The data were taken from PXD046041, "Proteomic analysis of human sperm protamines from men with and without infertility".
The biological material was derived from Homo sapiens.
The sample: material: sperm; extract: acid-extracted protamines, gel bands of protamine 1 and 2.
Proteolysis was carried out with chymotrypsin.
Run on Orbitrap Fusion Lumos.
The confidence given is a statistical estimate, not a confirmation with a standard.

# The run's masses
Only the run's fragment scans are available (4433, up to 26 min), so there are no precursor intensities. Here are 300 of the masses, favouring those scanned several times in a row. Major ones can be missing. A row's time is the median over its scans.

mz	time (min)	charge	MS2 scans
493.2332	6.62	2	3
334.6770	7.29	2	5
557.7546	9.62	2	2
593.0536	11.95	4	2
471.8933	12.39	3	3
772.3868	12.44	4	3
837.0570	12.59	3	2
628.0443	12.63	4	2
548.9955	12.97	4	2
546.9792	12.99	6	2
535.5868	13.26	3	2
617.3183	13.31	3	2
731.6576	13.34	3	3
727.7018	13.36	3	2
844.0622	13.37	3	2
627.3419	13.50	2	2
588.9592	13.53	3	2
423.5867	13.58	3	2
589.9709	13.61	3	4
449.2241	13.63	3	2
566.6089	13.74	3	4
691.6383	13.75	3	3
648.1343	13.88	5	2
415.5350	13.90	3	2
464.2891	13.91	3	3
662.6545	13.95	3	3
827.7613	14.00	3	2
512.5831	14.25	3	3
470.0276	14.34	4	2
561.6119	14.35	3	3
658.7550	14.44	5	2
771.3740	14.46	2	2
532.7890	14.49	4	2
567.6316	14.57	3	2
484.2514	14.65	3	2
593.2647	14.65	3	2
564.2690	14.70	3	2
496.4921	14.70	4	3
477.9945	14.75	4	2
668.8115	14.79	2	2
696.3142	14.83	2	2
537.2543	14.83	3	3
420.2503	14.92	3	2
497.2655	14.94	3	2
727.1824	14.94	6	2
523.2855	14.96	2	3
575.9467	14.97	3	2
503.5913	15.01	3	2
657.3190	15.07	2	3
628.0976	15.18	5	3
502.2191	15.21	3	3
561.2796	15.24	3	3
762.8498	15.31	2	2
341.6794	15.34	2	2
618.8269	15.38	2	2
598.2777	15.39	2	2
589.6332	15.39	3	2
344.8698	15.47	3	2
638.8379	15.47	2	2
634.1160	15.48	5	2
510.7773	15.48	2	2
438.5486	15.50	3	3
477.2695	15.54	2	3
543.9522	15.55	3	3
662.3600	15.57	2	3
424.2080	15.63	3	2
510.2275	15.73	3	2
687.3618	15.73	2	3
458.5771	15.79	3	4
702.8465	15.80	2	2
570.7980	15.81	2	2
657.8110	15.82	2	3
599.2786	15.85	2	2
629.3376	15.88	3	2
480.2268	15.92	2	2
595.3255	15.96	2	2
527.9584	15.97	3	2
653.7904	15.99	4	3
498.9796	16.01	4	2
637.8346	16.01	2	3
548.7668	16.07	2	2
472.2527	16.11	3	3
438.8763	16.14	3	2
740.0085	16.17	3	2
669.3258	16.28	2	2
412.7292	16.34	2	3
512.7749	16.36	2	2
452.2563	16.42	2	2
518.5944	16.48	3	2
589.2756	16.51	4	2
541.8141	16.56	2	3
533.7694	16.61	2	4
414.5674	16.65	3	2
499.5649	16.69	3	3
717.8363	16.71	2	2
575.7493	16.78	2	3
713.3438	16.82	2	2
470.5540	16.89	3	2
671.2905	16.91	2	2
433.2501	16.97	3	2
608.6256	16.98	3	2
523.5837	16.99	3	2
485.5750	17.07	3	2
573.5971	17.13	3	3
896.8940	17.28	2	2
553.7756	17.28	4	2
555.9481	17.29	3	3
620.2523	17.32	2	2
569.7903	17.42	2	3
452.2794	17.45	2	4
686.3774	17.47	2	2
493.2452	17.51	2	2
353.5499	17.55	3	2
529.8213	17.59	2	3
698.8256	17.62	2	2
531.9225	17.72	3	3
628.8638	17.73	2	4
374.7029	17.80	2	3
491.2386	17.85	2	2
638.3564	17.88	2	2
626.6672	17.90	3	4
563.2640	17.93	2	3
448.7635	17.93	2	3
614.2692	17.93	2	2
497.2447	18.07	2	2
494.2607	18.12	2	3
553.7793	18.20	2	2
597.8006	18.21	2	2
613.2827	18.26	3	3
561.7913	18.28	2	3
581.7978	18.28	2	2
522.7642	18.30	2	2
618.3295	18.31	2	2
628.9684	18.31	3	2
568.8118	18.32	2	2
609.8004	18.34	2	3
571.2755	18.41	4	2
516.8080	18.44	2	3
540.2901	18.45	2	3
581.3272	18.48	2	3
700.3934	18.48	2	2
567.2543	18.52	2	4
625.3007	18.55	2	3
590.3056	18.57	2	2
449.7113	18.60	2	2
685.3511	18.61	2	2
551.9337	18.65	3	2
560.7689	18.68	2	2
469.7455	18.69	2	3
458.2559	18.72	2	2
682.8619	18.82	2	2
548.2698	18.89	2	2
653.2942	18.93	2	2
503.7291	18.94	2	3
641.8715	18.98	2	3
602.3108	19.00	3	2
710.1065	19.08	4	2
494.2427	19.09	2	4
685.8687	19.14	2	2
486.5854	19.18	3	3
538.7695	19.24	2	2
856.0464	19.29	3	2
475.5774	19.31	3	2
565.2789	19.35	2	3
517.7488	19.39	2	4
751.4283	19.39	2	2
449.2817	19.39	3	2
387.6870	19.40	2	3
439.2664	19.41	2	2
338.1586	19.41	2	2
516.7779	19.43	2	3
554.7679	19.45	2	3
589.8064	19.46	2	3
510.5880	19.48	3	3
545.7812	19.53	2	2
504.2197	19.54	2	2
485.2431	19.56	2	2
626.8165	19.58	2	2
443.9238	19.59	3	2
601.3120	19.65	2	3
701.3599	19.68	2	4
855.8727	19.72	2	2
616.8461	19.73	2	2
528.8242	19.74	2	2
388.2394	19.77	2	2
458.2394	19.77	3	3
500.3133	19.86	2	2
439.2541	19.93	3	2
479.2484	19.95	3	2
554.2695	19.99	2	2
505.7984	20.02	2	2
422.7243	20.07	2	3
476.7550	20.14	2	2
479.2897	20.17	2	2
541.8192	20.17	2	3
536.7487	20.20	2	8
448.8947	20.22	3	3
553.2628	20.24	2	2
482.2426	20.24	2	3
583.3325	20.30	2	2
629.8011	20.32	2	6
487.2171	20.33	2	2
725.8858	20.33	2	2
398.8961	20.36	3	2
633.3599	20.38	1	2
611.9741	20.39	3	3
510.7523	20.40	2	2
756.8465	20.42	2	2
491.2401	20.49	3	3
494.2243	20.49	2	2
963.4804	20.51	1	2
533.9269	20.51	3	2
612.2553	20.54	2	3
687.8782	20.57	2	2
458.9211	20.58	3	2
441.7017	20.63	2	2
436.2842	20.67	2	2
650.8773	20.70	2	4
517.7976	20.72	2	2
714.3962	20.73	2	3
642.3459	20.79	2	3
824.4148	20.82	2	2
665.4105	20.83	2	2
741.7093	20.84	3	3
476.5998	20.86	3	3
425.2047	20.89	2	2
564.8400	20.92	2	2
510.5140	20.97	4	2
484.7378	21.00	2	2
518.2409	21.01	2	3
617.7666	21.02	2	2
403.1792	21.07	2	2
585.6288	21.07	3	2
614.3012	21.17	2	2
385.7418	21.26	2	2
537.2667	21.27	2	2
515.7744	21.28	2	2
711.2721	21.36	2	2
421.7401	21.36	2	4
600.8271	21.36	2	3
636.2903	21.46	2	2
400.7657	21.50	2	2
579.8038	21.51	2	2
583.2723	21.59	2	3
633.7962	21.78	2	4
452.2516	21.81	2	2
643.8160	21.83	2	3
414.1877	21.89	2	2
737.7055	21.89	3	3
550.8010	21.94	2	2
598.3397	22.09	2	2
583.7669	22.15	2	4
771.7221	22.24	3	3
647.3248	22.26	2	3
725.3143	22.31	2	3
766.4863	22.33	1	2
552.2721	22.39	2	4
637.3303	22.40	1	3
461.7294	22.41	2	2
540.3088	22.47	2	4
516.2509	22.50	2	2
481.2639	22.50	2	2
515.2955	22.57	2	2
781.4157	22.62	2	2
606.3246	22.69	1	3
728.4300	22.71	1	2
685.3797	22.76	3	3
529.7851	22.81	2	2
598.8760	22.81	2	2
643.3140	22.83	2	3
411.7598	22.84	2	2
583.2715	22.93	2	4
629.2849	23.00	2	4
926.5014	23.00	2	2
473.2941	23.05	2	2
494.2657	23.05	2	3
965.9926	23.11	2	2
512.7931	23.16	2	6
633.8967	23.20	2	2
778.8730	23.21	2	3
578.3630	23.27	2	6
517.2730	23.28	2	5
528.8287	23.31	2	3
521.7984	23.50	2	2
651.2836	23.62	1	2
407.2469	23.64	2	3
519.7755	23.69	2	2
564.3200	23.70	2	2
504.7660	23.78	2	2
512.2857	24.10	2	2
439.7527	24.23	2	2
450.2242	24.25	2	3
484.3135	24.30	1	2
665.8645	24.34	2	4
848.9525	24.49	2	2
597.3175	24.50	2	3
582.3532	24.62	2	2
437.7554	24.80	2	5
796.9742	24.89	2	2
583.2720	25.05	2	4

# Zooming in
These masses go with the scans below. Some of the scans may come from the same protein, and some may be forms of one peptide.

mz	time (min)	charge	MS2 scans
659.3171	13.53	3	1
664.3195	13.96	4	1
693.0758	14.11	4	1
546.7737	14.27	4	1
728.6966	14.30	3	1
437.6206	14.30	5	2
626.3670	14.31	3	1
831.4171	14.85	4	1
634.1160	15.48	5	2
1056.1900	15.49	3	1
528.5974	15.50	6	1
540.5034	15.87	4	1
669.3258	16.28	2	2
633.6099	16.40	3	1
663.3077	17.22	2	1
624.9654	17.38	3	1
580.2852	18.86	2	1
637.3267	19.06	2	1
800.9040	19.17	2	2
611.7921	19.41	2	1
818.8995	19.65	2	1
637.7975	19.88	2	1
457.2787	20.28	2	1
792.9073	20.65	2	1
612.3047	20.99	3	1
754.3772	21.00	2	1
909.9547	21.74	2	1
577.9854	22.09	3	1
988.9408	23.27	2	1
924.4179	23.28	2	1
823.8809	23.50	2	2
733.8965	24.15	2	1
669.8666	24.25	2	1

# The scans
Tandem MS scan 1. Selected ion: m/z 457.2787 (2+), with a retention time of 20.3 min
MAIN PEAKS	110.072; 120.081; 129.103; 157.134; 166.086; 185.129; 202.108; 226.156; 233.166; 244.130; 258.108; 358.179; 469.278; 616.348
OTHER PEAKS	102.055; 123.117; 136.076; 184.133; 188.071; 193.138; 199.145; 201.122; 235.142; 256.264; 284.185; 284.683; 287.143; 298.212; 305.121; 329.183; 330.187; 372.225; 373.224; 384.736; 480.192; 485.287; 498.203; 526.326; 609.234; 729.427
Ion assignments:
m/z 244.130: y2 +PQ
m/z 372.225: y3 +K
m/z 469.278: y4 +P
m/z 235.142: y4++
m/z 616.348: y5 +F
m/z 729.427: y6 +L
m/z 185.129: b2 +AL
m/z 298.212: b3 +L
m/z 157.134: a2
m/z 226.156: internal PK
m/z 373.224: internal FPK
m/z 120.081: imm F
Hits:
- ALLFPKPQ, 99%
Protein: Cylicin-2 (CYLC2, Q14093)

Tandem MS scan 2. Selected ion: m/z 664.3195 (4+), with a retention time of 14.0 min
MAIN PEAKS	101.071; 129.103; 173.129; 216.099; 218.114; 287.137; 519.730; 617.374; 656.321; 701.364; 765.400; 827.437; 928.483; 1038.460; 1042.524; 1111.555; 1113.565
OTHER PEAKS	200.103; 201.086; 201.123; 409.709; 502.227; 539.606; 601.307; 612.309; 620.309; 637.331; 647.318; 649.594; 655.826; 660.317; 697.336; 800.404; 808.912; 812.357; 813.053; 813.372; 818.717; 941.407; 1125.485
Ion assignments:
m/z 697.336: y5
m/z 812.357: y6 +D
m/z 941.407: y7 +E
m/z 1038.460: y8 +P
m/z 519.730: y8++
m/z 1125.485: y9 +S
m/z 818.717: y20+++
m/z 201.123: b2 +TV
m/z 409.709: b7++
m/z 637.331: b11++
m/z 701.364: b12++ +Q
m/z 765.400: b13++ +Q
m/z 808.912: b14++ +S
m/z 539.606: b14+++
m/z 129.103: y1-H2O
m/z 800.404: b7-H2O
m/z 173.129: a2
m/z 101.071: imm Q
Hits:
- TVKETVC(+57.02)PRTTQQSPEDC(+57.02)DFKK, 90%
Protein: Cathelicidin antimicrobial peptide (CAMP, P49913)

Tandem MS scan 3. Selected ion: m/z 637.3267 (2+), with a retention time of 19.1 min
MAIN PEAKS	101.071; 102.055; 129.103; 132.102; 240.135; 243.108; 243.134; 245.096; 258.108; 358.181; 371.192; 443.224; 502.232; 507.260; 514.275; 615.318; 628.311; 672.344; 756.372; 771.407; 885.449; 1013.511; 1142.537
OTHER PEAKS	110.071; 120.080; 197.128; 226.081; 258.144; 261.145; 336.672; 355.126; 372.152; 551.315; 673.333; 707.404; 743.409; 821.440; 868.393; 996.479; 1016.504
Ion assignments:
m/z 132.102: y1 +L
m/z 261.145: y2 +E
m/z 1016.504: y9
m/z 258.144: b2 +KE
m/z 502.232: b4 +PM(+15.99)
m/z 615.318: b5 +I
m/z 672.344: b6 +G
m/z 336.672: b6++
m/z 771.407: b7 +V
m/z 885.449: b8 +N
m/z 443.224: b8++
m/z 1013.511: b9 +Q
m/z 507.260: b9++
m/z 1142.537: b10 +E
m/z 243.134: y2-H2O
m/z 371.192: y3-H2O
m/z 240.135: b2-H2O
m/z 551.315: b5-CH4SO
m/z 707.404: b7-CH4SO
m/z 996.479: b9-NH3
m/z 743.409: a7
m/z 628.311: prec-H2O++
m/z 243.108: internal NQ
m/z 245.096: internal PM(+15.99)
m/z 258.108: internal QE
m/z 358.181: internal PM(+15.99)I
m/z 372.152: internal NQE
m/z 101.071: imm Q
m/z 102.055: imm E
Hits:
- KEPM(+15.99)IGVNQEL, 99%
Protein: Alpha-S1-casein (CSN1S1, P02662, Bos taurus), a common contaminant

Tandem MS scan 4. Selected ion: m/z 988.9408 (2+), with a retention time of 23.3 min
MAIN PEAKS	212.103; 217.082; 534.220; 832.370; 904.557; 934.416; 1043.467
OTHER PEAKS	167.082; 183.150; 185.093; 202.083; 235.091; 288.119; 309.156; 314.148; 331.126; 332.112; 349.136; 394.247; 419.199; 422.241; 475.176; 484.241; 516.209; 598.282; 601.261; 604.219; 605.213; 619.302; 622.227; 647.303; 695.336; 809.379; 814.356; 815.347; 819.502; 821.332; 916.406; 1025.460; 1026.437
Ion assignments:
m/z 235.091: y2 +SE
m/z 349.136: y3 +N
m/z 622.227: y6 +GSE
m/z 832.370: y8 +PI
m/z 1043.467: y10 +PN
m/z 217.082: b2 +TD
m/z 288.119: b3 +A
m/z 821.332: b8
m/z 934.416: b9 +I
m/z 331.126: y3-H2O
m/z 332.112: y3-NH3
m/z 604.219: y6-H2O
m/z 814.356: y8-H2O
m/z 815.347: y8-NH3
m/z 1025.460: y10-H2O
m/z 1026.437: y10-NH3
m/z 601.261: b6-H2O
m/z 916.406: b9-H2O
m/z 167.082: internal PS-H2O
m/z 185.093: internal PS
m/z 202.083: internal NS
m/z 212.103: internal PN
m/z 309.156: internal PNP
m/z 422.241: internal IPNP
m/z 484.241: internal PIGSE
m/z 534.220: internal PSFSD
m/z 598.282: internal PIGSEN
m/z 647.303: internal PSFSDI
Hits:
- TDAPSFSDIPNPIGSENSE, 90%
Protein: Alpha-S1-casein (CSN1S1, P02662, Bos taurus), a common contaminant

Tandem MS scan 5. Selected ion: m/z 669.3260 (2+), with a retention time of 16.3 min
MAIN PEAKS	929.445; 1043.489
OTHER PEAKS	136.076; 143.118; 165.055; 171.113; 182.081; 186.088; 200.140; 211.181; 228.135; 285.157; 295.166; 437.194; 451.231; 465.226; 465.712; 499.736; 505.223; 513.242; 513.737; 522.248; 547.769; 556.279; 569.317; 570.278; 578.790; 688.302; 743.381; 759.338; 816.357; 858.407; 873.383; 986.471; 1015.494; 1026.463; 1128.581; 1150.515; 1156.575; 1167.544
Ion assignments:
m/z 182.081: y1 +Y
m/z 295.166: y2 +L
m/z 1167.544: y10
m/z 171.113: b2 +GI
m/z 285.157: b3 +N
m/z 569.317: b5 +QR
m/z 743.381: b7 +SS
m/z 858.407: b8 +D
m/z 929.445: b9 +A
m/z 465.226: b9++
m/z 1043.489: b10 +N
m/z 522.248: b10++
m/z 1156.575: b11 +L
m/z 578.790: b11++
m/z 1150.515: y10-NH3
m/z 1026.463: b10-NH3
m/z 513.242: b10-H2O++
m/z 513.737: b10-NH3++
m/z 570.278: b11-NH3++
m/z 143.118: a2
m/z 1015.494: a10
m/z 1128.581: a11
m/z 186.088: internal AN
m/z 200.140: internal IN-CO
m/z 228.135: internal IN
m/z 136.076: imm Y
Hits:
- GINQRSSDANLY, 99%
Protein: Cathelicidin antimicrobial peptide (CAMP, P49913)

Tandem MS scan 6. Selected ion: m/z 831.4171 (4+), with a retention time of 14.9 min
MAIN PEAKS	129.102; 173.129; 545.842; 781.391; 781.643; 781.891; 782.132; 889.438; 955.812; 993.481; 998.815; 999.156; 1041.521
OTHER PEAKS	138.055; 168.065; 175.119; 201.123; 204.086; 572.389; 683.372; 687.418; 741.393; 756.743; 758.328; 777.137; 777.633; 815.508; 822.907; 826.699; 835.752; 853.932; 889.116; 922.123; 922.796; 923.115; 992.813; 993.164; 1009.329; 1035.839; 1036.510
Against scan 2, the neutral mass is about 668.39 Da heavier. Recurring here: scan 2's b2. Moved by the same mass, divided by the ion's charge: scan 2's y8++ to 853.932 (y14++ here), y20+++ to 1041.521 (y26+++ here).
Ion assignments:
m/z 175.119: y1 +R
m/z 572.389: y5
m/z 687.418: y6 +D
m/z 815.508: y7 +K
m/z 545.842: y9++ +FK
m/z 683.372: y11++ +C(+57.02)D
m/z 853.932: y14++ +PED
m/z 835.752: y21+++
m/z 889.116: y22+++ +C(+57.02)
m/z 922.123: y23+++ +V
m/z 955.812: y24+++ +T
m/z 998.815: y25+++ +E
m/z 1041.521: y26+++ +K
m/z 781.391: y26++++
m/z 201.123: b2 +TV
m/z 173.129: a2
m/z 781.643: y26++++ isotope
m/z 781.891: y26++++ 2nd isotope
m/z 999.156: y25+++ isotope
Hits:
- TVKETVC(+57.02)PRTTQQSPEDC(+57.02)DFKKDGLVKR, 90%
Protein: Cathelicidin antimicrobial peptide (CAMP, P49913)

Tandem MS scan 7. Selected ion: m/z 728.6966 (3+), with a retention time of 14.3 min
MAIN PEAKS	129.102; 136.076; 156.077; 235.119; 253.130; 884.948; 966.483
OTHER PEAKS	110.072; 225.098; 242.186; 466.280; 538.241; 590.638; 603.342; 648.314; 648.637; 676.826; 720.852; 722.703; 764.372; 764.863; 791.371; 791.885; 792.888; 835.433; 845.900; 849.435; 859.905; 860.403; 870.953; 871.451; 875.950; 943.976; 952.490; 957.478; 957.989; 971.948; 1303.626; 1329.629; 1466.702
Ion assignments:
m/z 156.077: y1 +H
m/z 253.130: y2 +P
m/z 791.371: y13++
m/z 859.905: y14++ +H
m/z 971.948: y16++ +SH
m/z 242.186: b2 +LK
m/z 466.280: b4 +SH
m/z 603.342: b5 +H
m/z 792.888: b13++
m/z 849.435: b14++ +I
m/z 884.948: b15++ +A
m/z 966.483: b16++ +Y
m/z 235.119: y2-H2O
m/z 875.950: b15-H2O++
m/z 957.478: b16-H2O++
m/z 722.703: prec-H2O+++
m/z 225.098: internal SH
m/z 110.072: imm H
m/z 136.076: imm Y
m/z 860.403: y14++ isotope
m/z 957.989: b16-H2O++ isotope
Hits:
- LKSHHGEHERPEFIAYPH, 90%
Protein: Cytochrome c oxidase subunit 6A1, mitochondrial (COX6A1, P12074)

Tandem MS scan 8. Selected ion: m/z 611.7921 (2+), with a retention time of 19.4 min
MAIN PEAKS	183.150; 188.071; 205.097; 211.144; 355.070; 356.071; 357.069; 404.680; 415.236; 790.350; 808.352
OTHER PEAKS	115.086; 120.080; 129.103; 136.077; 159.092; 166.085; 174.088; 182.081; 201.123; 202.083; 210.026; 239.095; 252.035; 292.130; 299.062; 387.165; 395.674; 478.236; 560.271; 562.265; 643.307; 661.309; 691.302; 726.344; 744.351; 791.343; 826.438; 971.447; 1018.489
Ion assignments:
m/z 205.097: y1 +W
m/z 415.236: y3 +PL
m/z 562.265: y4 +M(+15.99)
m/z 202.083: b2 +NS
m/z 560.271: b5 +EKT
m/z 661.309: b6 +T
m/z 808.352: b7 +M(+15.99)
m/z 404.680: b7++
m/z 1018.489: b9 +PL
m/z 643.307: b6-H2O
m/z 744.351: b7-CH4SO
m/z 790.350: b7-H2O
m/z 395.674: b7-H2O++
m/z 174.088: a2
m/z 183.150: internal PL-CO
m/z 211.144: internal PL
m/z 478.236: internal KTTM(+15.99)
m/z 159.092: imm W
Hits:
- NSEKTTM(+15.99)PLW, 99%
Protein: Alpha-S1-casein (CSN1S1, P02662, Bos taurus), a common contaminant

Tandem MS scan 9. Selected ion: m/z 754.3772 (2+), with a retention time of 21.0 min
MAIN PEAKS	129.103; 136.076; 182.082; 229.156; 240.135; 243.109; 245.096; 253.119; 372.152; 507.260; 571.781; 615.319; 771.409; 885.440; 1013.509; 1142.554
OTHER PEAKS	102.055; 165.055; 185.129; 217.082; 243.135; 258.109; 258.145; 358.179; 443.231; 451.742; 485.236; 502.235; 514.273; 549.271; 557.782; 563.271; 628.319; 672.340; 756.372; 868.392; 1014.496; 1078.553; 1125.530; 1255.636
Compared with scan 3, this peptide measures about 234.10 Da heavier. Recurring here: scan 3's b4, b5, b6, b7, b8++, b9, b9++ and b10.
Ion assignments:
m/z 182.082: y1 +Y
m/z 253.119: y2 +A
m/z 258.145: b2 +KE
m/z 502.235: b4 +PM(+15.99)
m/z 615.319: b5 +I
m/z 672.340: b6 +G
m/z 771.409: b7 +V
m/z 443.231: b8++ +N
m/z 1013.509: b9 +Q
m/z 507.260: b9++
m/z 1142.554: b10 +E
m/z 571.781: b10++
m/z 1255.636: b11 +L
m/z 628.319: b11++
m/z 240.135: b2-H2O
m/z 1078.553: b10-CH4SO
m/z 1125.530: b10-NH3
m/z 563.271: b10-NH3++
m/z 185.129: internal LA
m/z 243.109: internal NQ
m/z 243.135: internal EL
m/z 245.096: internal PM(+15.99)
m/z 258.109: internal QE
m/z 358.179: internal PM(+15.99)I
m/z 372.152: internal NQE
m/z 485.236: internal NQEL
m/z 514.273: internal PM(+15.99)IGV
m/z 102.055: imm E
m/z 136.076: imm Y
Hits:
- KEPM(+15.99)IGVNQELAY, 99%
Protein: Alpha-S1-casein (CSN1S1, P02662, Bos taurus), a common contaminant

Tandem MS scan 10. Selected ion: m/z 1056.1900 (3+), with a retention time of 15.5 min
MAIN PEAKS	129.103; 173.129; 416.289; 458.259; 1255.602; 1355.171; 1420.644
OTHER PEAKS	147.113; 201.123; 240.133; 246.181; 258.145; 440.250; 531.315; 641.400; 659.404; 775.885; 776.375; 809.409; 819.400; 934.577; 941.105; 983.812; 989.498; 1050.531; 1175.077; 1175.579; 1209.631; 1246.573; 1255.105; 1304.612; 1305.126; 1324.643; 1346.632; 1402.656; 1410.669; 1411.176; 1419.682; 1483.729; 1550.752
Compared with scan 6, the neutral mass is about 156.09 Da lighter. Shared peaks include scan 6's b2. Moved by the same mass, divided by the ion's charge: that scan's y5 to 416.289 (y4 here), y6 to 531.315 (y5 here), y7 to 659.404 (y6 here), y14++ to 775.885 (y13++ here).
Ion assignments:
m/z 147.113: y1 +K
m/z 246.181: y2 +V
m/z 416.289: y4 +GL
m/z 531.315: y5 +D
m/z 659.404: y6 +K
m/z 934.577: y8 +FK
m/z 1209.631: y10 +C(+57.02)D
m/z 1324.643: y11 +D
m/z 1550.752: y13 +PE
m/z 775.885: y13++
m/z 819.400: y14++ +S
m/z 1175.077: y20++
m/z 1255.105: y21++ +C(+57.02)
m/z 1304.612: y22++ +V
m/z 1355.171: y23++ +T
m/z 1419.682: y24++ +E
m/z 1483.729: y25++ +K
m/z 201.123: b2 +TV
m/z 458.259: b4 +KE
m/z 129.103: y1-H2O
m/z 641.400: y6-H2O
m/z 1246.573: y21-NH3++
m/z 1346.632: y23-NH3++
m/z 1410.669: y24-H2O++
m/z 1411.176: y24-NH3++
m/z 440.250: b4-H2O
m/z 173.129: a2
m/z 1050.531: prec-NH3+++
m/z 240.133: internal KE-H2O
m/z 258.145: internal KE
m/z 1175.579: y20++ isotope
m/z 1255.602: y21++ isotope
Hits:
- TVKETVC(+57.02)PRTTQQSPEDC(+57.02)DFKKDGLVK, 99%
Protein: Cathelicidin antimicrobial peptide (CAMP, P49913)

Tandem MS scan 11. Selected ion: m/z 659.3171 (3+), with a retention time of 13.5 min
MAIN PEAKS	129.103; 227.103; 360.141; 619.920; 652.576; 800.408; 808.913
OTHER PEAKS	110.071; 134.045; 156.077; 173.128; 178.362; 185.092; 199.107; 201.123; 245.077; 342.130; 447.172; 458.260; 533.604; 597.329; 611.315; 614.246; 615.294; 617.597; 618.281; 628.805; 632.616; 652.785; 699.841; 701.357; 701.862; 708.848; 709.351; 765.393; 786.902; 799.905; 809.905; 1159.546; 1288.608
Against scan 2, this peptide measures about 678.32 Da lighter. The peaks in common include scan 2's b2, b12++, b13++ and b14++. Moved by the same mass: scan 2's y8 to 360.141 (y3 here), y9 to 447.172 (y4 here).
Ion assignments:
m/z 134.045: y1 +D
m/z 360.141: y3 +PE
m/z 447.172: y4 +S
m/z 201.123: b2 +TV
m/z 458.260: b4 +KE
m/z 701.357: b12++
m/z 765.393: b13++ +Q
m/z 808.913: b14++ +S
m/z 245.077: y2-H2O
m/z 342.130: y3-H2O
m/z 799.905: b14-H2O++
m/z 173.128: a2
m/z 701.862: b12++ isotope
m/z 800.408: b14-H2O++ isotope
Hits:
- TVKETVC(+57.02)PRTTQQSPED, 90%
Protein: Cathelicidin antimicrobial peptide (CAMP, P49913)

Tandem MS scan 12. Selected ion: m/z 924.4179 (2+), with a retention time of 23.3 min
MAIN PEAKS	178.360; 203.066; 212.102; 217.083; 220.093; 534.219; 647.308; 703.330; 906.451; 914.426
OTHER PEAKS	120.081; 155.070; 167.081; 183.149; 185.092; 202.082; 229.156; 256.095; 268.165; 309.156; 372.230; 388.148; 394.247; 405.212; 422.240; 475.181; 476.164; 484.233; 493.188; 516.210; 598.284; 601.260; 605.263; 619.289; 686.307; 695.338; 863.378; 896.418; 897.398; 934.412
Against scan 4, the neutral mass is about 129.05 Da lighter. Recurring here: scan 4's b2 and b9. Moved by the same mass: that scan's y3 to 220.093 (y2 here), y6 to 493.188 (y5 here), y8 to 703.330 (y7 here), y10 to 914.426 (y9 here).
Ion assignments:
m/z 220.093: y2 +NS
m/z 493.188: y5 +GSE
m/z 703.330: y7 +PI
m/z 914.426: y9 +PN
m/z 217.083: b2 +TD
m/z 934.412: b9
m/z 202.082: y2-H2O
m/z 203.066: y2-NH3
m/z 475.181: y5-H2O
m/z 476.164: y5-NH3
m/z 686.307: y7-NH3
m/z 896.418: y9-H2O
m/z 897.398: y9-NH3
m/z 601.260: b6-H2O
m/z 167.081: internal PS-H2O
m/z 185.092: internal PS
m/z 212.102: internal PN
m/z 268.165: internal PIG
m/z 309.156: internal PNP
m/z 388.148: internal GSEN
m/z 422.240: internal IPNP
m/z 534.219: internal PSFSD
m/z 598.284: internal PIGSEN
m/z 647.308: internal PSFSDI
m/z 120.081: imm F
Hits:
- TDAPSFSDIPNPIGSENS, 90%
Protein: Alpha-S1-casein (CSN1S1, P02662, Bos taurus), a common contaminant

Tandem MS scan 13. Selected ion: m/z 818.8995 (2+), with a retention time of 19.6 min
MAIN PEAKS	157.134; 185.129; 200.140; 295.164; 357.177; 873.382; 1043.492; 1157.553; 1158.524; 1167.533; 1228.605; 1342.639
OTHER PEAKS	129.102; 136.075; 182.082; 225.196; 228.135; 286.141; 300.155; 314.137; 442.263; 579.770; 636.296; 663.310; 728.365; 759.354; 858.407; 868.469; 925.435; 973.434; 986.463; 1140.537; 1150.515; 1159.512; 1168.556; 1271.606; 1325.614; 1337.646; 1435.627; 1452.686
Compared with scan 5, this peptide measures about 299.15 Da heavier. The peaks in common include scan 5's y1, y2 and y10. Shifted by that mass, divided by the ion's charge: that scan's b5 to 868.469 (b8 here), b8 to 1157.553 (b11 here), b9 to 1228.605 (b12 here), b10 to 1342.639 (b13 here), b11++ to 728.365 (b14++ here).
Ion assignments:
m/z 182.082: y1 +Y
m/z 295.164: y2 +L
m/z 925.435: y8
m/z 1167.533: y10 +NQ
m/z 1337.646: y12 +GI
m/z 1452.686: y13 +D
m/z 185.129: b2 +AI
m/z 300.155: b3 +D
m/z 357.177: b4 +G
m/z 868.469: b8
m/z 1157.553: b11 +SSD
m/z 1228.605: b12 +A
m/z 1342.639: b13 +N
m/z 728.365: b14++ +L
m/z 1150.515: y10-NH3
m/z 1435.627: y13-NH3
m/z 1140.537: b11-NH3
m/z 1325.614: b13-NH3
m/z 663.310: b13-NH3++
m/z 157.134: a2
m/z 200.140: internal IN-CO
m/z 228.135: internal IN
m/z 286.141: internal IDG
m/z 136.075: imm Y
Hits:
- AIDGINQRSSDANLY, 99%
Protein: Cathelicidin antimicrobial peptide (CAMP, P49913)

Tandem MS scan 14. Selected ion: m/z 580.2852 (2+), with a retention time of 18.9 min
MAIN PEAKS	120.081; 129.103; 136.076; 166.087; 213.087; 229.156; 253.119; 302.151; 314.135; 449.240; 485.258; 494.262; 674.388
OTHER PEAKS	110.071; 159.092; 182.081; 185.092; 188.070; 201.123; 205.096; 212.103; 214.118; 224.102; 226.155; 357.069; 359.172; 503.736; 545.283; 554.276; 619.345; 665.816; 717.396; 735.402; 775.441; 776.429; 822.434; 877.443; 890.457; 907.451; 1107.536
Ion assignments:
m/z 166.087: y1 +F
m/z 253.119: y2 +S
m/z 449.240: y4 +PV
m/z 674.388: y6 +PK
m/z 775.441: y7 +T
m/z 890.457: y8 +D
m/z 494.262: y9++ +P
m/z 907.451: b9
m/z 485.258: y9-H2O++
m/z 314.135: internal PDT
m/z 120.081: imm F
Hits:
- GDPDTPKPVSF, 99%
Protein: Cathelicidin antimicrobial peptide (CAMP, P49913)

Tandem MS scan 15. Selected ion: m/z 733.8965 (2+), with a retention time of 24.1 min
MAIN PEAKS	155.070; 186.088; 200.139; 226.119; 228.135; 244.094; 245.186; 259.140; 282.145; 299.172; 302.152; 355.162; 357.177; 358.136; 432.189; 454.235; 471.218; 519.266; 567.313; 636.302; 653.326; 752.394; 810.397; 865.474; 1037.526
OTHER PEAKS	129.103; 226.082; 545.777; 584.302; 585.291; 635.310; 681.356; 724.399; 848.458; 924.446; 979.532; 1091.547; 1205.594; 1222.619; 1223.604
Ion assignments:
m/z 245.186: y2 +LL
m/z 186.088: b2 +QG
m/z 299.172: b3 +L
m/z 653.326: b6 +PQE
m/z 752.394: b7 +V
m/z 865.474: b8 +L
m/z 979.532: b9 +N
m/z 1222.619: b11 +EN
m/z 584.302: y5-H2O
m/z 585.291: y5-NH3
m/z 282.145: b3-NH3
m/z 635.310: b6-H2O
m/z 636.302: b6-NH3
m/z 848.458: b8-NH3
m/z 1091.547: b10-NH3
m/z 1205.594: b11-NH3
m/z 724.399: a7
m/z 355.162: internal PQE
m/z 357.177: internal QEV
m/z 358.136: internal NEN
m/z 471.218: internal LNEN
m/z 567.313: internal PQEVL
m/z 681.356: internal PQEVLN
Hits:
- QGLPQEVLNENLL, 99%
Protein: Alpha-S1-casein (CSN1S1, P02662, Bos taurus), a common contaminant

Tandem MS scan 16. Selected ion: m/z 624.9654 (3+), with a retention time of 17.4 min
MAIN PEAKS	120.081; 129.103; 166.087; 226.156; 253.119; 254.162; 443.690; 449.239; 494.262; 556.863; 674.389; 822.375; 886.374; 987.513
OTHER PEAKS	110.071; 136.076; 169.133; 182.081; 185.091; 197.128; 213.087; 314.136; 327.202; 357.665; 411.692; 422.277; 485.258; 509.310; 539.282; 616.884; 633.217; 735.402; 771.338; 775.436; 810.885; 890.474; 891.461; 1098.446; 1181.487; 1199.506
Compared with scan 14, the neutral mass is about 713.32 Da heavier. The peaks in common include that scan's y1, y2, y4, y6, y7, y8 and y9++.
Ion assignments:
m/z 166.087: y1 +F
m/z 253.119: y2 +S
m/z 449.239: y4 +PV
m/z 674.389: y6 +PK
m/z 775.436: y7 +T
m/z 890.474: y8 +D
m/z 987.513: y9 +P
m/z 494.262: y9++
m/z 254.162: b2 +PR
m/z 357.665: b6++
m/z 771.338: b7 +G
m/z 886.374: b8 +D
m/z 443.690: b8++
m/z 1098.446: b10 +PD
m/z 1199.506: b11 +T
m/z 810.885: b15++
m/z 485.258: y9-H2O++
m/z 822.375: b8-CH4SO
m/z 1181.487: b11-H2O
m/z 169.133: internal PV-CO
m/z 185.091: internal DP-CO
m/z 197.128: internal PV
m/z 213.087: internal DP
m/z 226.156: internal PK
m/z 314.136: internal PDT
m/z 327.202: internal TPK
m/z 422.277: internal PKPV
m/z 509.310: internal PKPVS
m/z 539.282: internal PDTPK
m/z 633.217: internal PTM(+15.99)DGD
m/z 120.081: imm F
Hits:
- PRPTM(+15.99)DGDPDTPKPVSF, 99%
Protein: Cathelicidin antimicrobial peptide (CAMP, P49913)

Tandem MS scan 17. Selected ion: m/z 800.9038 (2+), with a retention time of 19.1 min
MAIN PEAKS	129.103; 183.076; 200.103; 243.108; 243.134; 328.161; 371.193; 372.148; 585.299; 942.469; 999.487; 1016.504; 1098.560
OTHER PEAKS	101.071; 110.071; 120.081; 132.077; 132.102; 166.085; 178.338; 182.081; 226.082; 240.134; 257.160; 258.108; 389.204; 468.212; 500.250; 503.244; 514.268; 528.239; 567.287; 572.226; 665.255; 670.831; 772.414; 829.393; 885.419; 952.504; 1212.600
Relative to scan 3, the neutral mass is about 327.15 Da heavier. The peaks in common include scan 3's y1 and y9. Moved by the same mass, divided by the ion's charge: scan 3's b2 to 585.299 (b5 here), b4 to 829.393 (b7 here), b5 to 942.469 (b8 here), b6 to 999.487 (b9 here), b6++ to 500.250 (b9++ here).
Ion assignments:
m/z 132.102: y1 +L
m/z 389.204: y3 +QE
m/z 503.244: y4 +N
m/z 772.414: y7 +IGV
m/z 1016.504: y9 +PM(+15.99)
m/z 200.103: b2 +AQ
m/z 328.161: b3 +Q
m/z 585.299: b5 +KE
m/z 829.393: b7 +PM(+15.99)
m/z 942.469: b8 +I
m/z 999.487: b9 +G
m/z 500.250: b9++
m/z 1098.560: b10 +V
m/z 1212.600: b11 +N
m/z 670.831: b12++ +Q
m/z 243.134: y2-H2O
m/z 371.193: y3-H2O
m/z 952.504: y9-CH4SO
m/z 183.076: b2-NH3
m/z 567.287: b5-H2O
m/z 243.108: internal NQ
m/z 257.160: internal QK
m/z 258.108: internal QE
m/z 372.148: internal NQE
m/z 514.268: internal PM(+15.99)IGV
m/z 101.071: imm Q
Hits:
- AQQKEPM(+15.99)IGVNQEL, 99%
Protein: Alpha-S1-casein (CSN1S1, P02662, Bos taurus), a common contaminant

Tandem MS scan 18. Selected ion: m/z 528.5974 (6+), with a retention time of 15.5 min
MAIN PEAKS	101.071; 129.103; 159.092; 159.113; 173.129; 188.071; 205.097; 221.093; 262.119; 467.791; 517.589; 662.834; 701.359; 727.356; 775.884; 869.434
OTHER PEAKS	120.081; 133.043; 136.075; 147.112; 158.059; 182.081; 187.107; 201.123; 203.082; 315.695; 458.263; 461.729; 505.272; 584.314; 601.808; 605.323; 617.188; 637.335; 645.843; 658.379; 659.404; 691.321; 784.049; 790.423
The same neutral mass as scan 10, in a different charge state and at about the same time. Recurring here: that scan's b2, b4, y1, y6 and y13++.
Ion assignments:
m/z 147.112: y1 +K
m/z 659.404: y6
m/z 467.791: y8++ +FK
m/z 605.323: y10++ +C(+57.02)D
m/z 662.834: y11++ +D
m/z 727.356: y12++ +E
m/z 775.884: y13++ +P
m/z 517.589: y13+++
m/z 201.123: b2 +TV
m/z 458.263: b4 +KE
m/z 658.379: b6 +TV
m/z 637.335: b11++
m/z 701.359: b12++ +Q
m/z 129.103: y1-H2O
m/z 173.129: a2
m/z 584.314: internal PRTTQ
m/z 617.188: internal PEDC(+57.02)D
m/z 101.071: imm Q
m/z 120.081: imm F
m/z 133.043: imm C(cam)
Hits:
- TVKETVC(+57.02)PRTTQQSPEDC(+57.02)DFKKDGLVK, 90%
Protein: Cathelicidin antimicrobial peptide (CAMP, P49913)

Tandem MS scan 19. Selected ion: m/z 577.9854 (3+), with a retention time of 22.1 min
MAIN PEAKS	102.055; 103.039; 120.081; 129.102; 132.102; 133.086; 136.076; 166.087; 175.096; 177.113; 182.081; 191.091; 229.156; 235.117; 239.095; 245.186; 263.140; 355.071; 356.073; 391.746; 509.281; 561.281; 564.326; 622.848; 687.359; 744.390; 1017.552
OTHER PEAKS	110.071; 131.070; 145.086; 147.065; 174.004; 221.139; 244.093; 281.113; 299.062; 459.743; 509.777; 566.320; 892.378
Relative to scan 15, the neutral mass is about 265.16 Da heavier. Shared peaks include that scan's y2. Moved by the same mass: scan 15's b3 to 564.326 (b5 here), b7 to 1017.552 (b9 here).
Ion assignments:
m/z 132.102: y1 +L
m/z 245.186: y2 +L
m/z 564.326: b5
m/z 459.743: b8++ +PQE
m/z 1017.552: b9 +V
m/z 509.281: b9++
m/z 622.848: b11++ +LN
m/z 687.359: b12++ +E
m/z 744.390: b13++ +N
m/z 102.055: imm E
m/z 110.071: imm H
Hits:
- KHQGLPQEVLNENLL, 99%
Protein: Alpha-S1-casein (CSN1S1, P02662, Bos taurus), a common contaminant

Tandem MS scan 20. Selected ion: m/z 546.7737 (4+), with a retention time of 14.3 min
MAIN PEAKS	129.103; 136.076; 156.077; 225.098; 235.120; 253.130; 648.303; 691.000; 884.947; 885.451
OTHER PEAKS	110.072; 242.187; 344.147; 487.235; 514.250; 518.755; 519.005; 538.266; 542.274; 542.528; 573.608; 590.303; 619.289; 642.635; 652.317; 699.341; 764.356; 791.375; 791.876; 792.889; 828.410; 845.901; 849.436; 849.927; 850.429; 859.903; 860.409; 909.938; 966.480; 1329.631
Same neutral mass as scan 7, at another charge and at about the same time. The peaks in common include that scan's b13++, b14++, b15++, b16++, y1, y2, y13++ and y14++.
Ion assignments:
m/z 156.077: y1 +H
m/z 253.130: y2 +P
m/z 487.235: y4 +AY
m/z 791.375: y13++
m/z 859.903: y14++ +H
m/z 573.608: y14+++
m/z 619.289: y15+++ +H
m/z 648.303: y16+++ +S
m/z 691.000: y17+++ +K
m/z 242.187: b2 +LK
m/z 792.889: b13++
m/z 849.436: b14++ +I
m/z 884.947: b15++ +A
m/z 590.303: b15+++
m/z 966.480: b16++ +Y
m/z 235.120: y2-H2O
m/z 542.274: prec-H2O++++
m/z 225.098: internal SH
m/z 110.072: imm H
m/z 136.076: imm Y
m/z 542.528: prec-H2O++++ isotope
m/z 791.876: y13++ isotope
m/z 860.409: y14++ isotope
m/z 885.451: b15++ isotope
Hits:
- LKSHHGEHERPEFIAYPH, 99%
Protein: Cytochrome c oxidase subunit 6A1, mitochondrial (COX6A1, P12074)

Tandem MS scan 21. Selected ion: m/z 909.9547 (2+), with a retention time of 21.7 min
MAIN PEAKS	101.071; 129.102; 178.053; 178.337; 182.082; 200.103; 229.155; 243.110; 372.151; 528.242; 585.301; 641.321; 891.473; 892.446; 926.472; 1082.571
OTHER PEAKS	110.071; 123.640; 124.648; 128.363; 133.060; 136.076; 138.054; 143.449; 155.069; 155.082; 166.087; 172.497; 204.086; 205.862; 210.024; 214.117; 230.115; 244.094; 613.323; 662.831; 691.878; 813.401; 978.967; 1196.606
Relative to scan 9, this peptide measures about 311.15 Da heavier. Shared peaks include that scan's y1. Moved by the same mass, divided by the ion's charge: scan 9's b4 to 813.401 (b7 here), b5 to 926.472 (b8 here), b7 to 1082.571 (b10 here), b9++ to 662.831 (b12++ here).
Ion assignments:
m/z 182.082: y1 +Y
m/z 200.103: b2 +AQ
m/z 585.301: b5 +QKE
m/z 813.401: b7 +PM
m/z 926.472: b8 +I
m/z 1082.571: b10 +GV
m/z 1196.606: b11 +N
m/z 662.831: b12++ +Q
m/z 372.151: internal NQE
m/z 101.071: imm Q
m/z 136.076: imm Y
Hits:
- AQQKEPMIGVNQELAY, 99%
Protein: Alpha-S1-casein (CSN1S1, P02662, Bos taurus), a common contaminant

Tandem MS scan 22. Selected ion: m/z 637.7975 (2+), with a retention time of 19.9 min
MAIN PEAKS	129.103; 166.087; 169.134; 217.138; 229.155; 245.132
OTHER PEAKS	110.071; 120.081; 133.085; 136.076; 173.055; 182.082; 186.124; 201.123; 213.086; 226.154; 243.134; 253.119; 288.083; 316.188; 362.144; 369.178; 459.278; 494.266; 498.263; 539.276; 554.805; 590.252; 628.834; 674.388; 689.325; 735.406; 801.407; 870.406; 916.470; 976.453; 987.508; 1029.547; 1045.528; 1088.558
Relative to scan 14, this peptide measures about 115.02 Da heavier. Shared peaks include scan 14's y1, y2, y6 and y9++.
Ion assignments:
m/z 166.087: y1 +F
m/z 253.119: y2 +S
m/z 674.388: y6
m/z 987.508: y9 +PDT
m/z 494.266: y9++
m/z 173.055: b2 +DG
m/z 288.083: b3 +D
m/z 120.081: imm F
Hits:
- DGDPDTPKPVSF, 90%
Protein: Cathelicidin antimicrobial peptide (CAMP, P49913)

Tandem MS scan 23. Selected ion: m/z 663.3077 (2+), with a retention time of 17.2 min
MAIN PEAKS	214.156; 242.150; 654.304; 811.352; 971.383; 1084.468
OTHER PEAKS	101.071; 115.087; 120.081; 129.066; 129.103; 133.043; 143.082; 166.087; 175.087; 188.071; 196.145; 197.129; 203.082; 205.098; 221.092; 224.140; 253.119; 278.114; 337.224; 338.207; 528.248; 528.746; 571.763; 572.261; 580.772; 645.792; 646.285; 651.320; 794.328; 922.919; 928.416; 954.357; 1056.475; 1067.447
Ion assignments:
m/z 166.087: y1 +F
m/z 253.119: y2 +S
m/z 651.320: y5 +RNQ
m/z 811.352: y6 +C(+57.02)
m/z 971.383: y7 +C(+57.02)
m/z 1084.468: y8 +I
m/z 242.150: b2 +QI
m/z 580.772: b9++
m/z 794.328: y6-NH3
m/z 954.357: y7-NH3
m/z 1067.447: y8-NH3
m/z 224.140: b2-H2O
m/z 337.224: b3-H2O
m/z 338.207: b3-NH3
m/z 928.416: b7-NH3
m/z 1056.475: b8-NH3
m/z 528.248: b8-H2O++
m/z 571.763: b9-H2O++
m/z 572.261: b9-NH3++
m/z 101.071: a1
m/z 214.156: a2
m/z 654.304: prec-H2O++
m/z 120.081: imm F
m/z 133.043: imm C(cam)
m/z 528.746: b8-H2O++ isotope
Hits:
- QIIC(+57.02)C(+57.02)RNQSF, 99%
Protein: Acrosomal protein SP-10 (ACRV1, P26436)

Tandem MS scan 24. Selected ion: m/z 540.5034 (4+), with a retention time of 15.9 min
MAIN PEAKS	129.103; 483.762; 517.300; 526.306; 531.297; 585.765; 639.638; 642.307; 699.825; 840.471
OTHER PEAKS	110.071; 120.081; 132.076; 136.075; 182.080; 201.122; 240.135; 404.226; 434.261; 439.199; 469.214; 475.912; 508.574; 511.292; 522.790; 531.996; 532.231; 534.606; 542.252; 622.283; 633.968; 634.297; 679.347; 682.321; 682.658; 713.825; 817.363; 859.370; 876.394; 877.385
Ion assignments:
m/z 542.252: y8++
m/z 585.765: y9++ +S
m/z 642.307: y10++ +I
m/z 699.825: y11++ +D
m/z 639.638: y16+++
m/z 682.321: y17+++ +Q
m/z 876.394: b8
m/z 532.231: b14+++
m/z 859.370: b8-NH3
m/z 120.081: imm F
m/z 682.658: y17+++ isotope
Hits:
- NQARGSFDISC(+57.02)DKDN(+0.98)KRF, 30%
Protein: Cathelicidin antimicrobial peptide (CAMP, P49913), if the peptide is right

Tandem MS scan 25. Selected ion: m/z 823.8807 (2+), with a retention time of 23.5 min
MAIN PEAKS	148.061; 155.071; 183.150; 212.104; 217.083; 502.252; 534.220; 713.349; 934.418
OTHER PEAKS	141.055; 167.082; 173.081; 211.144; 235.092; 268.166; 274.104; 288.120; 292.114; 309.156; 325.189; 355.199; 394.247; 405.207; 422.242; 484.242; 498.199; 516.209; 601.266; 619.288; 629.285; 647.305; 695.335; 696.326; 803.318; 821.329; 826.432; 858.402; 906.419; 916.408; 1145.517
Relative to scan 12, this peptide measures about 201.07 Da lighter. Shared peaks include scan 12's b2 and b9. Moved by the same mass: that scan's y5 to 292.114 (y3 here), y7 to 502.252 (y5 here), y9 to 713.349 (y7 here).
Ion assignments:
m/z 148.061: y1 +E
m/z 235.092: y2 +S
m/z 292.114: y3 +G
m/z 502.252: y5 +PI
m/z 713.349: y7 +PN
m/z 826.432: y8 +I
m/z 217.083: b2 +TD
m/z 288.120: b3 +A
m/z 821.329: b8
m/z 934.418: b9 +I
m/z 1145.517: b11 +PN
m/z 274.104: y3-H2O
m/z 484.242: y5-H2O
m/z 695.335: y7-H2O
m/z 696.326: y7-NH3
m/z 601.266: b6-H2O
m/z 803.318: b8-H2O
m/z 916.408: b9-H2O
m/z 906.419: a9
m/z 183.150: internal IP-CO
m/z 211.144: internal IP
m/z 212.104: internal PN
m/z 268.166: internal PIG
m/z 309.156: internal PNP
m/z 325.189: internal IPN
m/z 355.199: internal PIGS
m/z 422.242: internal IPNP
m/z 534.220: internal PSFSD
m/z 647.305: internal PSFSDI
Hits:
- TDAPSFSDIPNPIGSE, 99%
Protein: Alpha-S1-casein (CSN1S1, P02662, Bos taurus), a common contaminant

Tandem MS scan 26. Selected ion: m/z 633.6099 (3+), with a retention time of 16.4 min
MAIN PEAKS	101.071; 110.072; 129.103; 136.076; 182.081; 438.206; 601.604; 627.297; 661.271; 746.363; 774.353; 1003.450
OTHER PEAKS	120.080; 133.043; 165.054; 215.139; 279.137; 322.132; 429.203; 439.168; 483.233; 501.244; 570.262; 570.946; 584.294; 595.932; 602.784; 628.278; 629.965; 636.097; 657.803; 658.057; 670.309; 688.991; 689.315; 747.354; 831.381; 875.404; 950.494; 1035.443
Ion assignments:
m/z 279.137: y2 +M(+15.99)L
m/z 439.168: y3 +C(+57.02)
m/z 501.244: b5
m/z 661.271: b6 +C(+57.02)
m/z 774.353: b7 +I
m/z 875.404: b8 +T
m/z 438.206: b8++
m/z 1003.450: b9 +Q
m/z 215.139: y2-CH4SO
m/z 483.233: b5-H2O
m/z 322.132: b6-H2O++
m/z 429.203: b8-H2O++
m/z 657.803: b12-H2O++
m/z 746.363: a7
m/z 101.071: imm Q
m/z 133.043: imm C(cam)
Hits:
- RGEGTC(+57.02)ITQNSQQC(+57.02)M(+15.99)L, 99%
Protein: Acrosomal protein SP-10 (ACRV1, P26436)

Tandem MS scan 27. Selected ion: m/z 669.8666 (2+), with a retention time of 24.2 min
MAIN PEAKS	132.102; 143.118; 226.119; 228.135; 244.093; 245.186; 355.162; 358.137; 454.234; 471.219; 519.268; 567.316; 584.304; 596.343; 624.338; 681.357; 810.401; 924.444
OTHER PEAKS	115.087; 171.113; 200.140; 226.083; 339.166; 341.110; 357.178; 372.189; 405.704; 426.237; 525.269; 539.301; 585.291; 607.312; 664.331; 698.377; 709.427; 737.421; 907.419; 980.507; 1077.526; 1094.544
Relative to scan 15, this peptide measures about 128.06 Da lighter. The peaks in common include scan 15's y2. Shifted by that mass: that scan's b3 to 171.113 (b2 here), b6 to 525.269 (b5 here), b7 to 624.338 (b6 here), b8 to 737.421 (b7 here), b11 to 1094.544 (b10 here).
Ion assignments:
m/z 132.102: y1 +L
m/z 245.186: y2 +L
m/z 171.113: b2 +GL
m/z 525.269: b5 +PQE
m/z 624.338: b6 +V
m/z 737.421: b7 +L
m/z 980.507: b9 +NE
m/z 1094.544: b10 +N
m/z 584.304: y5-H2O
m/z 585.291: y5-NH3
m/z 698.377: y6-NH3
m/z 607.312: b6-NH3
m/z 1077.526: b10-NH3
m/z 143.118: a2
m/z 596.343: a6
m/z 709.427: a7
m/z 339.166: internal QEV-H2O
m/z 355.162: internal PQE
m/z 357.178: internal QEV
m/z 358.137: internal NEN
m/z 454.234: internal PQEV
m/z 471.219: internal LNEN
m/z 567.316: internal PQEVL
m/z 681.357: internal PQEVLN
Hits:
- GLPQEVLNENLL, 99%
Protein: Alpha-S1-casein (CSN1S1, P02662, Bos taurus), a common contaminant

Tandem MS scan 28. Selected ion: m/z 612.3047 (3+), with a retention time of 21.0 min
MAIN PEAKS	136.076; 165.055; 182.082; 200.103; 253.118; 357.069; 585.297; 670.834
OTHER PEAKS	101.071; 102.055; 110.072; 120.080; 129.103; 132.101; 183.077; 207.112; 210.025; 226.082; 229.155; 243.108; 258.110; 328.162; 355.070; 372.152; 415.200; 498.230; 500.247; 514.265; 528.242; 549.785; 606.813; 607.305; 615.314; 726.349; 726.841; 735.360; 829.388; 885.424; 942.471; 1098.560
Relative to scan 21, this peptide measures about 16.00 Da heavier. Recurring here: that scan's b2, b5 and y1. Moved by the same mass, divided by the ion's charge: scan 21's b7 to 829.388, b8 to 942.471, b10 to 1098.560, b12++ to 670.834.
Ion assignments:
m/z 182.082: y1 +Y
m/z 253.118: y2 +A
m/z 200.103: b2 +AQ
m/z 328.162: b3 +Q
m/z 585.297: b5 +KE
m/z 829.388: b7 +PM(+15.99)
m/z 415.200: b7++
m/z 942.471: b8 +I
m/z 500.247: b9++ +G
m/z 1098.560: b10 +V
m/z 549.785: b10++
m/z 606.813: b11++ +N
m/z 670.834: b12++ +Q
m/z 735.360: b13++ +E
m/z 183.077: b2-NH3
m/z 726.349: b13-H2O++
m/z 726.841: b13-NH3++
m/z 243.108: internal NQ
m/z 258.110: internal QE
m/z 372.152: internal NQE
m/z 514.265: internal QQKE
m/z 101.071: imm Q
m/z 102.055: imm E
m/z 136.076: imm Y
Hits:
- AQQKEPM(+15.99)IGVNQELAY, 99%
Protein: Alpha-S1-casein (CSN1S1, P02662, Bos taurus), a common contaminant

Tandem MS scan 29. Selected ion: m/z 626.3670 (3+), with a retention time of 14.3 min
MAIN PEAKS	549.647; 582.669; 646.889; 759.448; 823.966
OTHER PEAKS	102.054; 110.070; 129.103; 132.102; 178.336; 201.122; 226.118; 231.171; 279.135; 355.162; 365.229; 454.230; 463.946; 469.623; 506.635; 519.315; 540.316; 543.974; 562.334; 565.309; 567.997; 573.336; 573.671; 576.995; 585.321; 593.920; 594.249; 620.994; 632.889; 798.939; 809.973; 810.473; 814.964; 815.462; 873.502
Ion assignments:
m/z 132.102: y1 +L
m/z 231.171: y2 +V
m/z 585.321: y5 +PQE
m/z 519.315: b4
m/z 365.229: b6++ +PI
m/z 646.889: b11++
m/z 759.448: b13++ +PQ
m/z 823.966: b14++ +E
m/z 873.502: b15++ +V
m/z 814.964: b14-H2O++
m/z 815.462: b14-NH3++
m/z 226.118: internal PQ
m/z 355.162: internal PQE
m/z 454.230: internal PQEV
m/z 102.054: imm E
m/z 110.070: imm H
Hits:
- RPKHPIKHQGLPQEVL, 90%
Protein: Alpha-S1-casein (CSN1S1, P02662, Bos taurus), a common contaminant

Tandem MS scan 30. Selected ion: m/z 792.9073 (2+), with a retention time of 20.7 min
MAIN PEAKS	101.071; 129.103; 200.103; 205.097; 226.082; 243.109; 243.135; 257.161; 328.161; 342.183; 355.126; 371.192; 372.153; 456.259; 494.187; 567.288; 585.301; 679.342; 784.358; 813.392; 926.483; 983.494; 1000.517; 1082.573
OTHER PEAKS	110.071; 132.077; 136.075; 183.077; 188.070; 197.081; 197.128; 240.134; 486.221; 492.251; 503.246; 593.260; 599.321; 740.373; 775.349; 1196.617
Against scan 17, the neutral mass is about 15.99 Da lighter. The peaks in common include that scan's b2, b3, b5 and y4. Shifted by that mass, divided by the ion's charge: that scan's b7 to 813.392, b8 to 926.483, b9 to 983.494, b9++ to 492.251, b10 to 1082.573.
Ion assignments:
m/z 503.246: y4
m/z 1000.517: y9
m/z 200.103: b2 +AQ
m/z 328.161: b3 +Q
m/z 456.259: b4 +K
m/z 585.301: b5 +E
m/z 813.392: b7 +PM
m/z 926.483: b8 +I
m/z 983.494: b9 +G
m/z 492.251: b9++
m/z 1082.573: b10 +V
m/z 1196.617: b11 +N
m/z 243.135: y2-H2O
m/z 371.192: y3-H2O
m/z 486.221: y4-NH3
m/z 183.077: b2-NH3
m/z 567.288: b5-H2O
m/z 243.109: internal NQ
m/z 257.161: internal QK
m/z 342.183: internal PMI
m/z 372.153: internal NQE
m/z 101.071: imm Q
Hits:
- AQQKEPMIGVNQEL, 99%
Protein: Alpha-S1-casein (CSN1S1, P02662, Bos taurus), a common contaminant

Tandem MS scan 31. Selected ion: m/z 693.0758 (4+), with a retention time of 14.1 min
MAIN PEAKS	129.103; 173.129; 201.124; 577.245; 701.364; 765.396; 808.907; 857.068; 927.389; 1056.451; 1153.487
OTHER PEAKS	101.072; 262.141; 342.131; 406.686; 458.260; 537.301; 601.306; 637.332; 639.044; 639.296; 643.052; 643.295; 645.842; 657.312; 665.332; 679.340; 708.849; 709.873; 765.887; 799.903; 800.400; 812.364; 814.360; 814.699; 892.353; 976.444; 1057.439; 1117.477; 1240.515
Against scan 2, the neutral mass is about 115.03 Da heavier. Shared peaks include that scan's b2, b11++, b12++, b13++ and b14++. Moved by the same mass, divided by the ion's charge: that scan's y5 to 812.364 (y6 here), y6 to 927.389 (y7 here), y7 to 1056.451 (y8 here), y8 to 1153.487 (y9 here), y8++ to 577.245 (y9++ here).
Ion assignments:
m/z 262.141: y2 +KD
m/z 537.301: y4 +FK
m/z 812.364: y6 +C(+57.02)D
m/z 406.686: y6++
m/z 927.389: y7 +D
m/z 1056.451: y8 +E
m/z 1153.487: y9 +P
m/z 577.245: y9++
m/z 1240.515: y10 +S
m/z 976.444: y16++
m/z 814.360: y20+++
m/z 857.068: y21+++ +K
m/z 643.052: y21++++
m/z 201.124: b2 +TV
m/z 458.260: b4 +KE
m/z 637.332: b11++
m/z 701.364: b12++ +Q
m/z 765.396: b13++ +Q
m/z 808.907: b14++ +S
m/z 800.400: b7-H2O
m/z 799.903: b14-H2O++
m/z 173.129: a2
m/z 342.131: internal PED
m/z 101.072: imm Q
m/z 814.699: y20+++ isotope
Hits:
- TVKETVC(+57.02)PRTTQQSPEDC(+57.02)DFKKD, 99%
Protein: Cathelicidin antimicrobial peptide (CAMP, P49913)

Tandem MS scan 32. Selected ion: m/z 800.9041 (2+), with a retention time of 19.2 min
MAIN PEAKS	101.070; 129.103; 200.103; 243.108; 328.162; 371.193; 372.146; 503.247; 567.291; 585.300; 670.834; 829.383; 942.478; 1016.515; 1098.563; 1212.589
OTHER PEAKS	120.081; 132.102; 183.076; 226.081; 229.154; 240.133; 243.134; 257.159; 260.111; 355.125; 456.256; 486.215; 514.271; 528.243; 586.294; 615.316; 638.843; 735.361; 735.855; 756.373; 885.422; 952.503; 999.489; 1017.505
Same precursor as scan 17 and at about the same time. Recurring here: scan 17's b8, b9, b10, b11, b12++, y1, y4 and y9.
Ion assignments:
m/z 132.102: y1 +L
m/z 503.247: y4 +NQE
m/z 1016.515: y9
m/z 200.103: b2 +AQ
m/z 328.162: b3 +Q
m/z 456.256: b4 +K
m/z 585.300: b5 +E
m/z 829.383: b7 +PM(+15.99)
m/z 942.478: b8 +I
m/z 999.489: b9 +G
m/z 1098.563: b10 +V
m/z 1212.589: b11 +N
m/z 670.834: b12++ +Q
m/z 735.361: b13++ +E
m/z 243.134: y2-H2O
m/z 371.193: y3-H2O
m/z 486.215: y4-NH3
m/z 756.373: y13-H2O++
m/z 183.076: b2-NH3
m/z 567.291: b5-H2O
m/z 243.108: internal NQ
m/z 257.159: internal QK
m/z 514.271: internal PM(+15.99)IGV
m/z 101.070: imm Q
Hits:
- AQQKEPM(+15.99)IGVNQEL, 99%
Protein: Alpha-S1-casein (CSN1S1, P02662, Bos taurus), a common contaminant

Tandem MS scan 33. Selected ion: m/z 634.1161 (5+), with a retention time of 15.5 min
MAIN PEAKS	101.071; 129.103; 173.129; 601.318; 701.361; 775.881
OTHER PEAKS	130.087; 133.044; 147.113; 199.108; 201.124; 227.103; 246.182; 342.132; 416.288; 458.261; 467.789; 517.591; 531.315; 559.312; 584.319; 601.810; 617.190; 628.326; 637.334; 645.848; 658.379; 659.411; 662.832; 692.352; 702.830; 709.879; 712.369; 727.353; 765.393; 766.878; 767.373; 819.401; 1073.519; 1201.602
Same neutral mass as scan 18, in a different charge state and at about the same time. Recurring here: that scan's b12++, y1, y6, y8++, y11++, y12++, y13++ and y13+++.
Ion assignments:
m/z 147.113: y1 +K
m/z 246.182: y2 +V
m/z 416.288: y4 +GL
m/z 531.315: y5 +D
m/z 659.411: y6 +K
m/z 467.789: y8++ +FK
m/z 662.832: y11++ +DC(+57.02)D
m/z 727.353: y12++ +E
m/z 775.881: y13++ +P
m/z 517.591: y13+++
m/z 819.401: y14++ +S
m/z 201.124: b2 +TV
m/z 458.261: b4 +KE
m/z 559.312: b5 +T
m/z 658.379: b6 +V
m/z 637.334: b11++
m/z 701.361: b12++ +Q
m/z 765.393: b13++ +Q
m/z 129.103: y1-H2O
m/z 130.087: y1-NH3
m/z 766.878: y13-H2O++
m/z 767.373: y13-NH3++
m/z 628.326: b11-H2O++
m/z 692.352: b12-H2O++
m/z 173.129: a2
m/z 199.108: internal PE-CO
m/z 227.103: internal PE
m/z 342.132: internal PED
m/z 584.319: internal PRTTQ
m/z 617.190: internal PEDC(+57.02)D
m/z 101.071: imm Q
m/z 133.044: imm C(cam)
Hits:
- TVKETVC(+57.02)PRTTQQSPEDC(+57.02)DFKKDGLVK, 99%
Protein: Cathelicidin antimicrobial peptide (CAMP, P49913)

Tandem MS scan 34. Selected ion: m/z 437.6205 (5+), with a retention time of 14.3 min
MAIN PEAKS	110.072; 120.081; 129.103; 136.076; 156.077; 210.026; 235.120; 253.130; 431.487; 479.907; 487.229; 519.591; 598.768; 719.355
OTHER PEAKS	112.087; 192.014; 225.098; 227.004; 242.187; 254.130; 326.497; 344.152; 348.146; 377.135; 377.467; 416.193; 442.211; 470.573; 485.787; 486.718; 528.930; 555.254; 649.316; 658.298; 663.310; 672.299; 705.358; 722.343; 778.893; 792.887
Same neutral mass as scan 20, in a different charge state and at about the same time. Recurring here: scan 20's b2, b13++, y1, y2 and y4.
Ion assignments:
m/z 156.077: y1 +H
m/z 253.130: y2 +P
m/z 416.193: y3 +Y
m/z 487.229: y4 +A
m/z 242.187: b2 +LK
m/z 719.355: b12++
m/z 479.907: b12+++
m/z 792.887: b13++ +F
m/z 528.930: b13+++
m/z 235.120: y2-H2O
m/z 225.098: internal SH
m/z 110.072: imm H
m/z 112.087: imm R-NH3
m/z 120.081: imm F
m/z 136.076: imm Y
Hits:
- LKSHHGEHERPEFIAYPH, 90%
Protein: Cytochrome c oxidase subunit 6A1, mitochondrial (COX6A1, P12074)

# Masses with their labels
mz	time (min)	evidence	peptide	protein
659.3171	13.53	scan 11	TVKETVC(+57.02)PRTTQQSPED	CAMP
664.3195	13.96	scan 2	TVKETVC(+57.02)PRTTQQSPEDC(+57.02)DFKK	CAMP
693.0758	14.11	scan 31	TVKETVC(+57.02)PRTTQQSPEDC(+57.02)DFKKD	CAMP
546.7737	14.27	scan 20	LKSHHGEHERPEFIAYPH	COX6A1
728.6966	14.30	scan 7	LKSHHGEHERPEFIAYPH	COX6A1
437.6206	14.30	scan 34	LKSHHGEHERPEFIAYPH	COX6A1
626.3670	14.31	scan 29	RPKHPIKHQGLPQEVL	CSN1S1 of Bos taurus, a contaminant
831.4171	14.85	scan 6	TVKETVC(+57.02)PRTTQQSPEDC(+57.02)DFKKDGLVKR	CAMP
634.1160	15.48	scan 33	TVKETVC(+57.02)PRTTQQSPEDC(+57.02)DFKKDGLVK	CAMP
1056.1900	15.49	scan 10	TVKETVC(+57.02)PRTTQQSPEDC(+57.02)DFKKDGLVK	CAMP
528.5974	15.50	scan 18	TVKETVC(+57.02)PRTTQQSPEDC(+57.02)DFKKDGLVK	CAMP
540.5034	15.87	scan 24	NQARGSFDISC(+57.02)DKDN(+0.98)KRF (only a guess)	CAMP, if the peptide is right
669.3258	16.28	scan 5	GINQRSSDANLY	CAMP
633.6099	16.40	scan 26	RGEGTC(+57.02)ITQNSQQC(+57.02)M(+15.99)L	ACRV1
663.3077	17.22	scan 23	QIIC(+57.02)C(+57.02)RNQSF	ACRV1
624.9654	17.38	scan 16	PRPTM(+15.99)DGDPDTPKPVSF	CAMP
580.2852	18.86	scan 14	GDPDTPKPVSF	CAMP
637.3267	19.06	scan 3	KEPM(+15.99)IGVNQEL	CSN1S1 of Bos taurus, a contaminant
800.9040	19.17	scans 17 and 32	AQQKEPM(+15.99)IGVNQEL	CSN1S1 of Bos taurus, a contaminant
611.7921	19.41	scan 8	NSEKTTM(+15.99)PLW	CSN1S1 of Bos taurus, a contaminant
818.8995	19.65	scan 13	AIDGINQRSSDANLY	CAMP
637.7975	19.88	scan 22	DGDPDTPKPVSF	CAMP
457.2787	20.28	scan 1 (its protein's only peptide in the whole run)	ALLFPKPQ	CYLC2 (rests on one peptide)
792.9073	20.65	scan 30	AQQKEPMIGVNQEL	CSN1S1 of Bos taurus, a contaminant
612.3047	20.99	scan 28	AQQKEPM(+15.99)IGVNQELAY	CSN1S1 of Bos taurus, a contaminant
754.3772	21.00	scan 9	KEPM(+15.99)IGVNQELAY	CSN1S1 of Bos taurus, a contaminant
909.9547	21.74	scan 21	AQQKEPMIGVNQELAY	CSN1S1 of Bos taurus, a contaminant
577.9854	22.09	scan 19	KHQGLPQEVLNENLL	CSN1S1 of Bos taurus, a contaminant
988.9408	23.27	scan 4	TDAPSFSDIPNPIGSENSE	CSN1S1 of Bos taurus, a contaminant
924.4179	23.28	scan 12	TDAPSFSDIPNPIGSENS	CSN1S1 of Bos taurus, a contaminant
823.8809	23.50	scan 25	TDAPSFSDIPNPIGSE	CSN1S1 of Bos taurus, a contaminant
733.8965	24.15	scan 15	QGLPQEVLNENLL	CSN1S1 of Bos taurus, a contaminant
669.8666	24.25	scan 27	GLPQEVLNENLL	CSN1S1 of Bos taurus, a contaminant

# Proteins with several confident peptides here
- Scans 2, 5, 6, 10, 11, 13, 14, 16, 18, 22, 31 and 33: 10 peptides of Cathelicidin antimicrobial peptide (CAMP, P49913). These scans cover residues 42-56 and 63-107 of its 170 residues. Scan 24 may belong here too.
- Scans 3, 4, 8, 9, 12, 15, 17, 19, 21, 25, 27, 28, 29, 30 and 32: 12 peptides of Alpha-S1-casein (CSN1S1, P02662, Bos taurus), a common contaminant. These scans cover residues 16-36, 144-159 and 189-214 of its 214 residues.
- Scans 23 and 26: 2 peptides of Acrosomal protein SP-10 (ACRV1, P26436). These scans cover residues 204-219 and 252-261 of its 265 residues.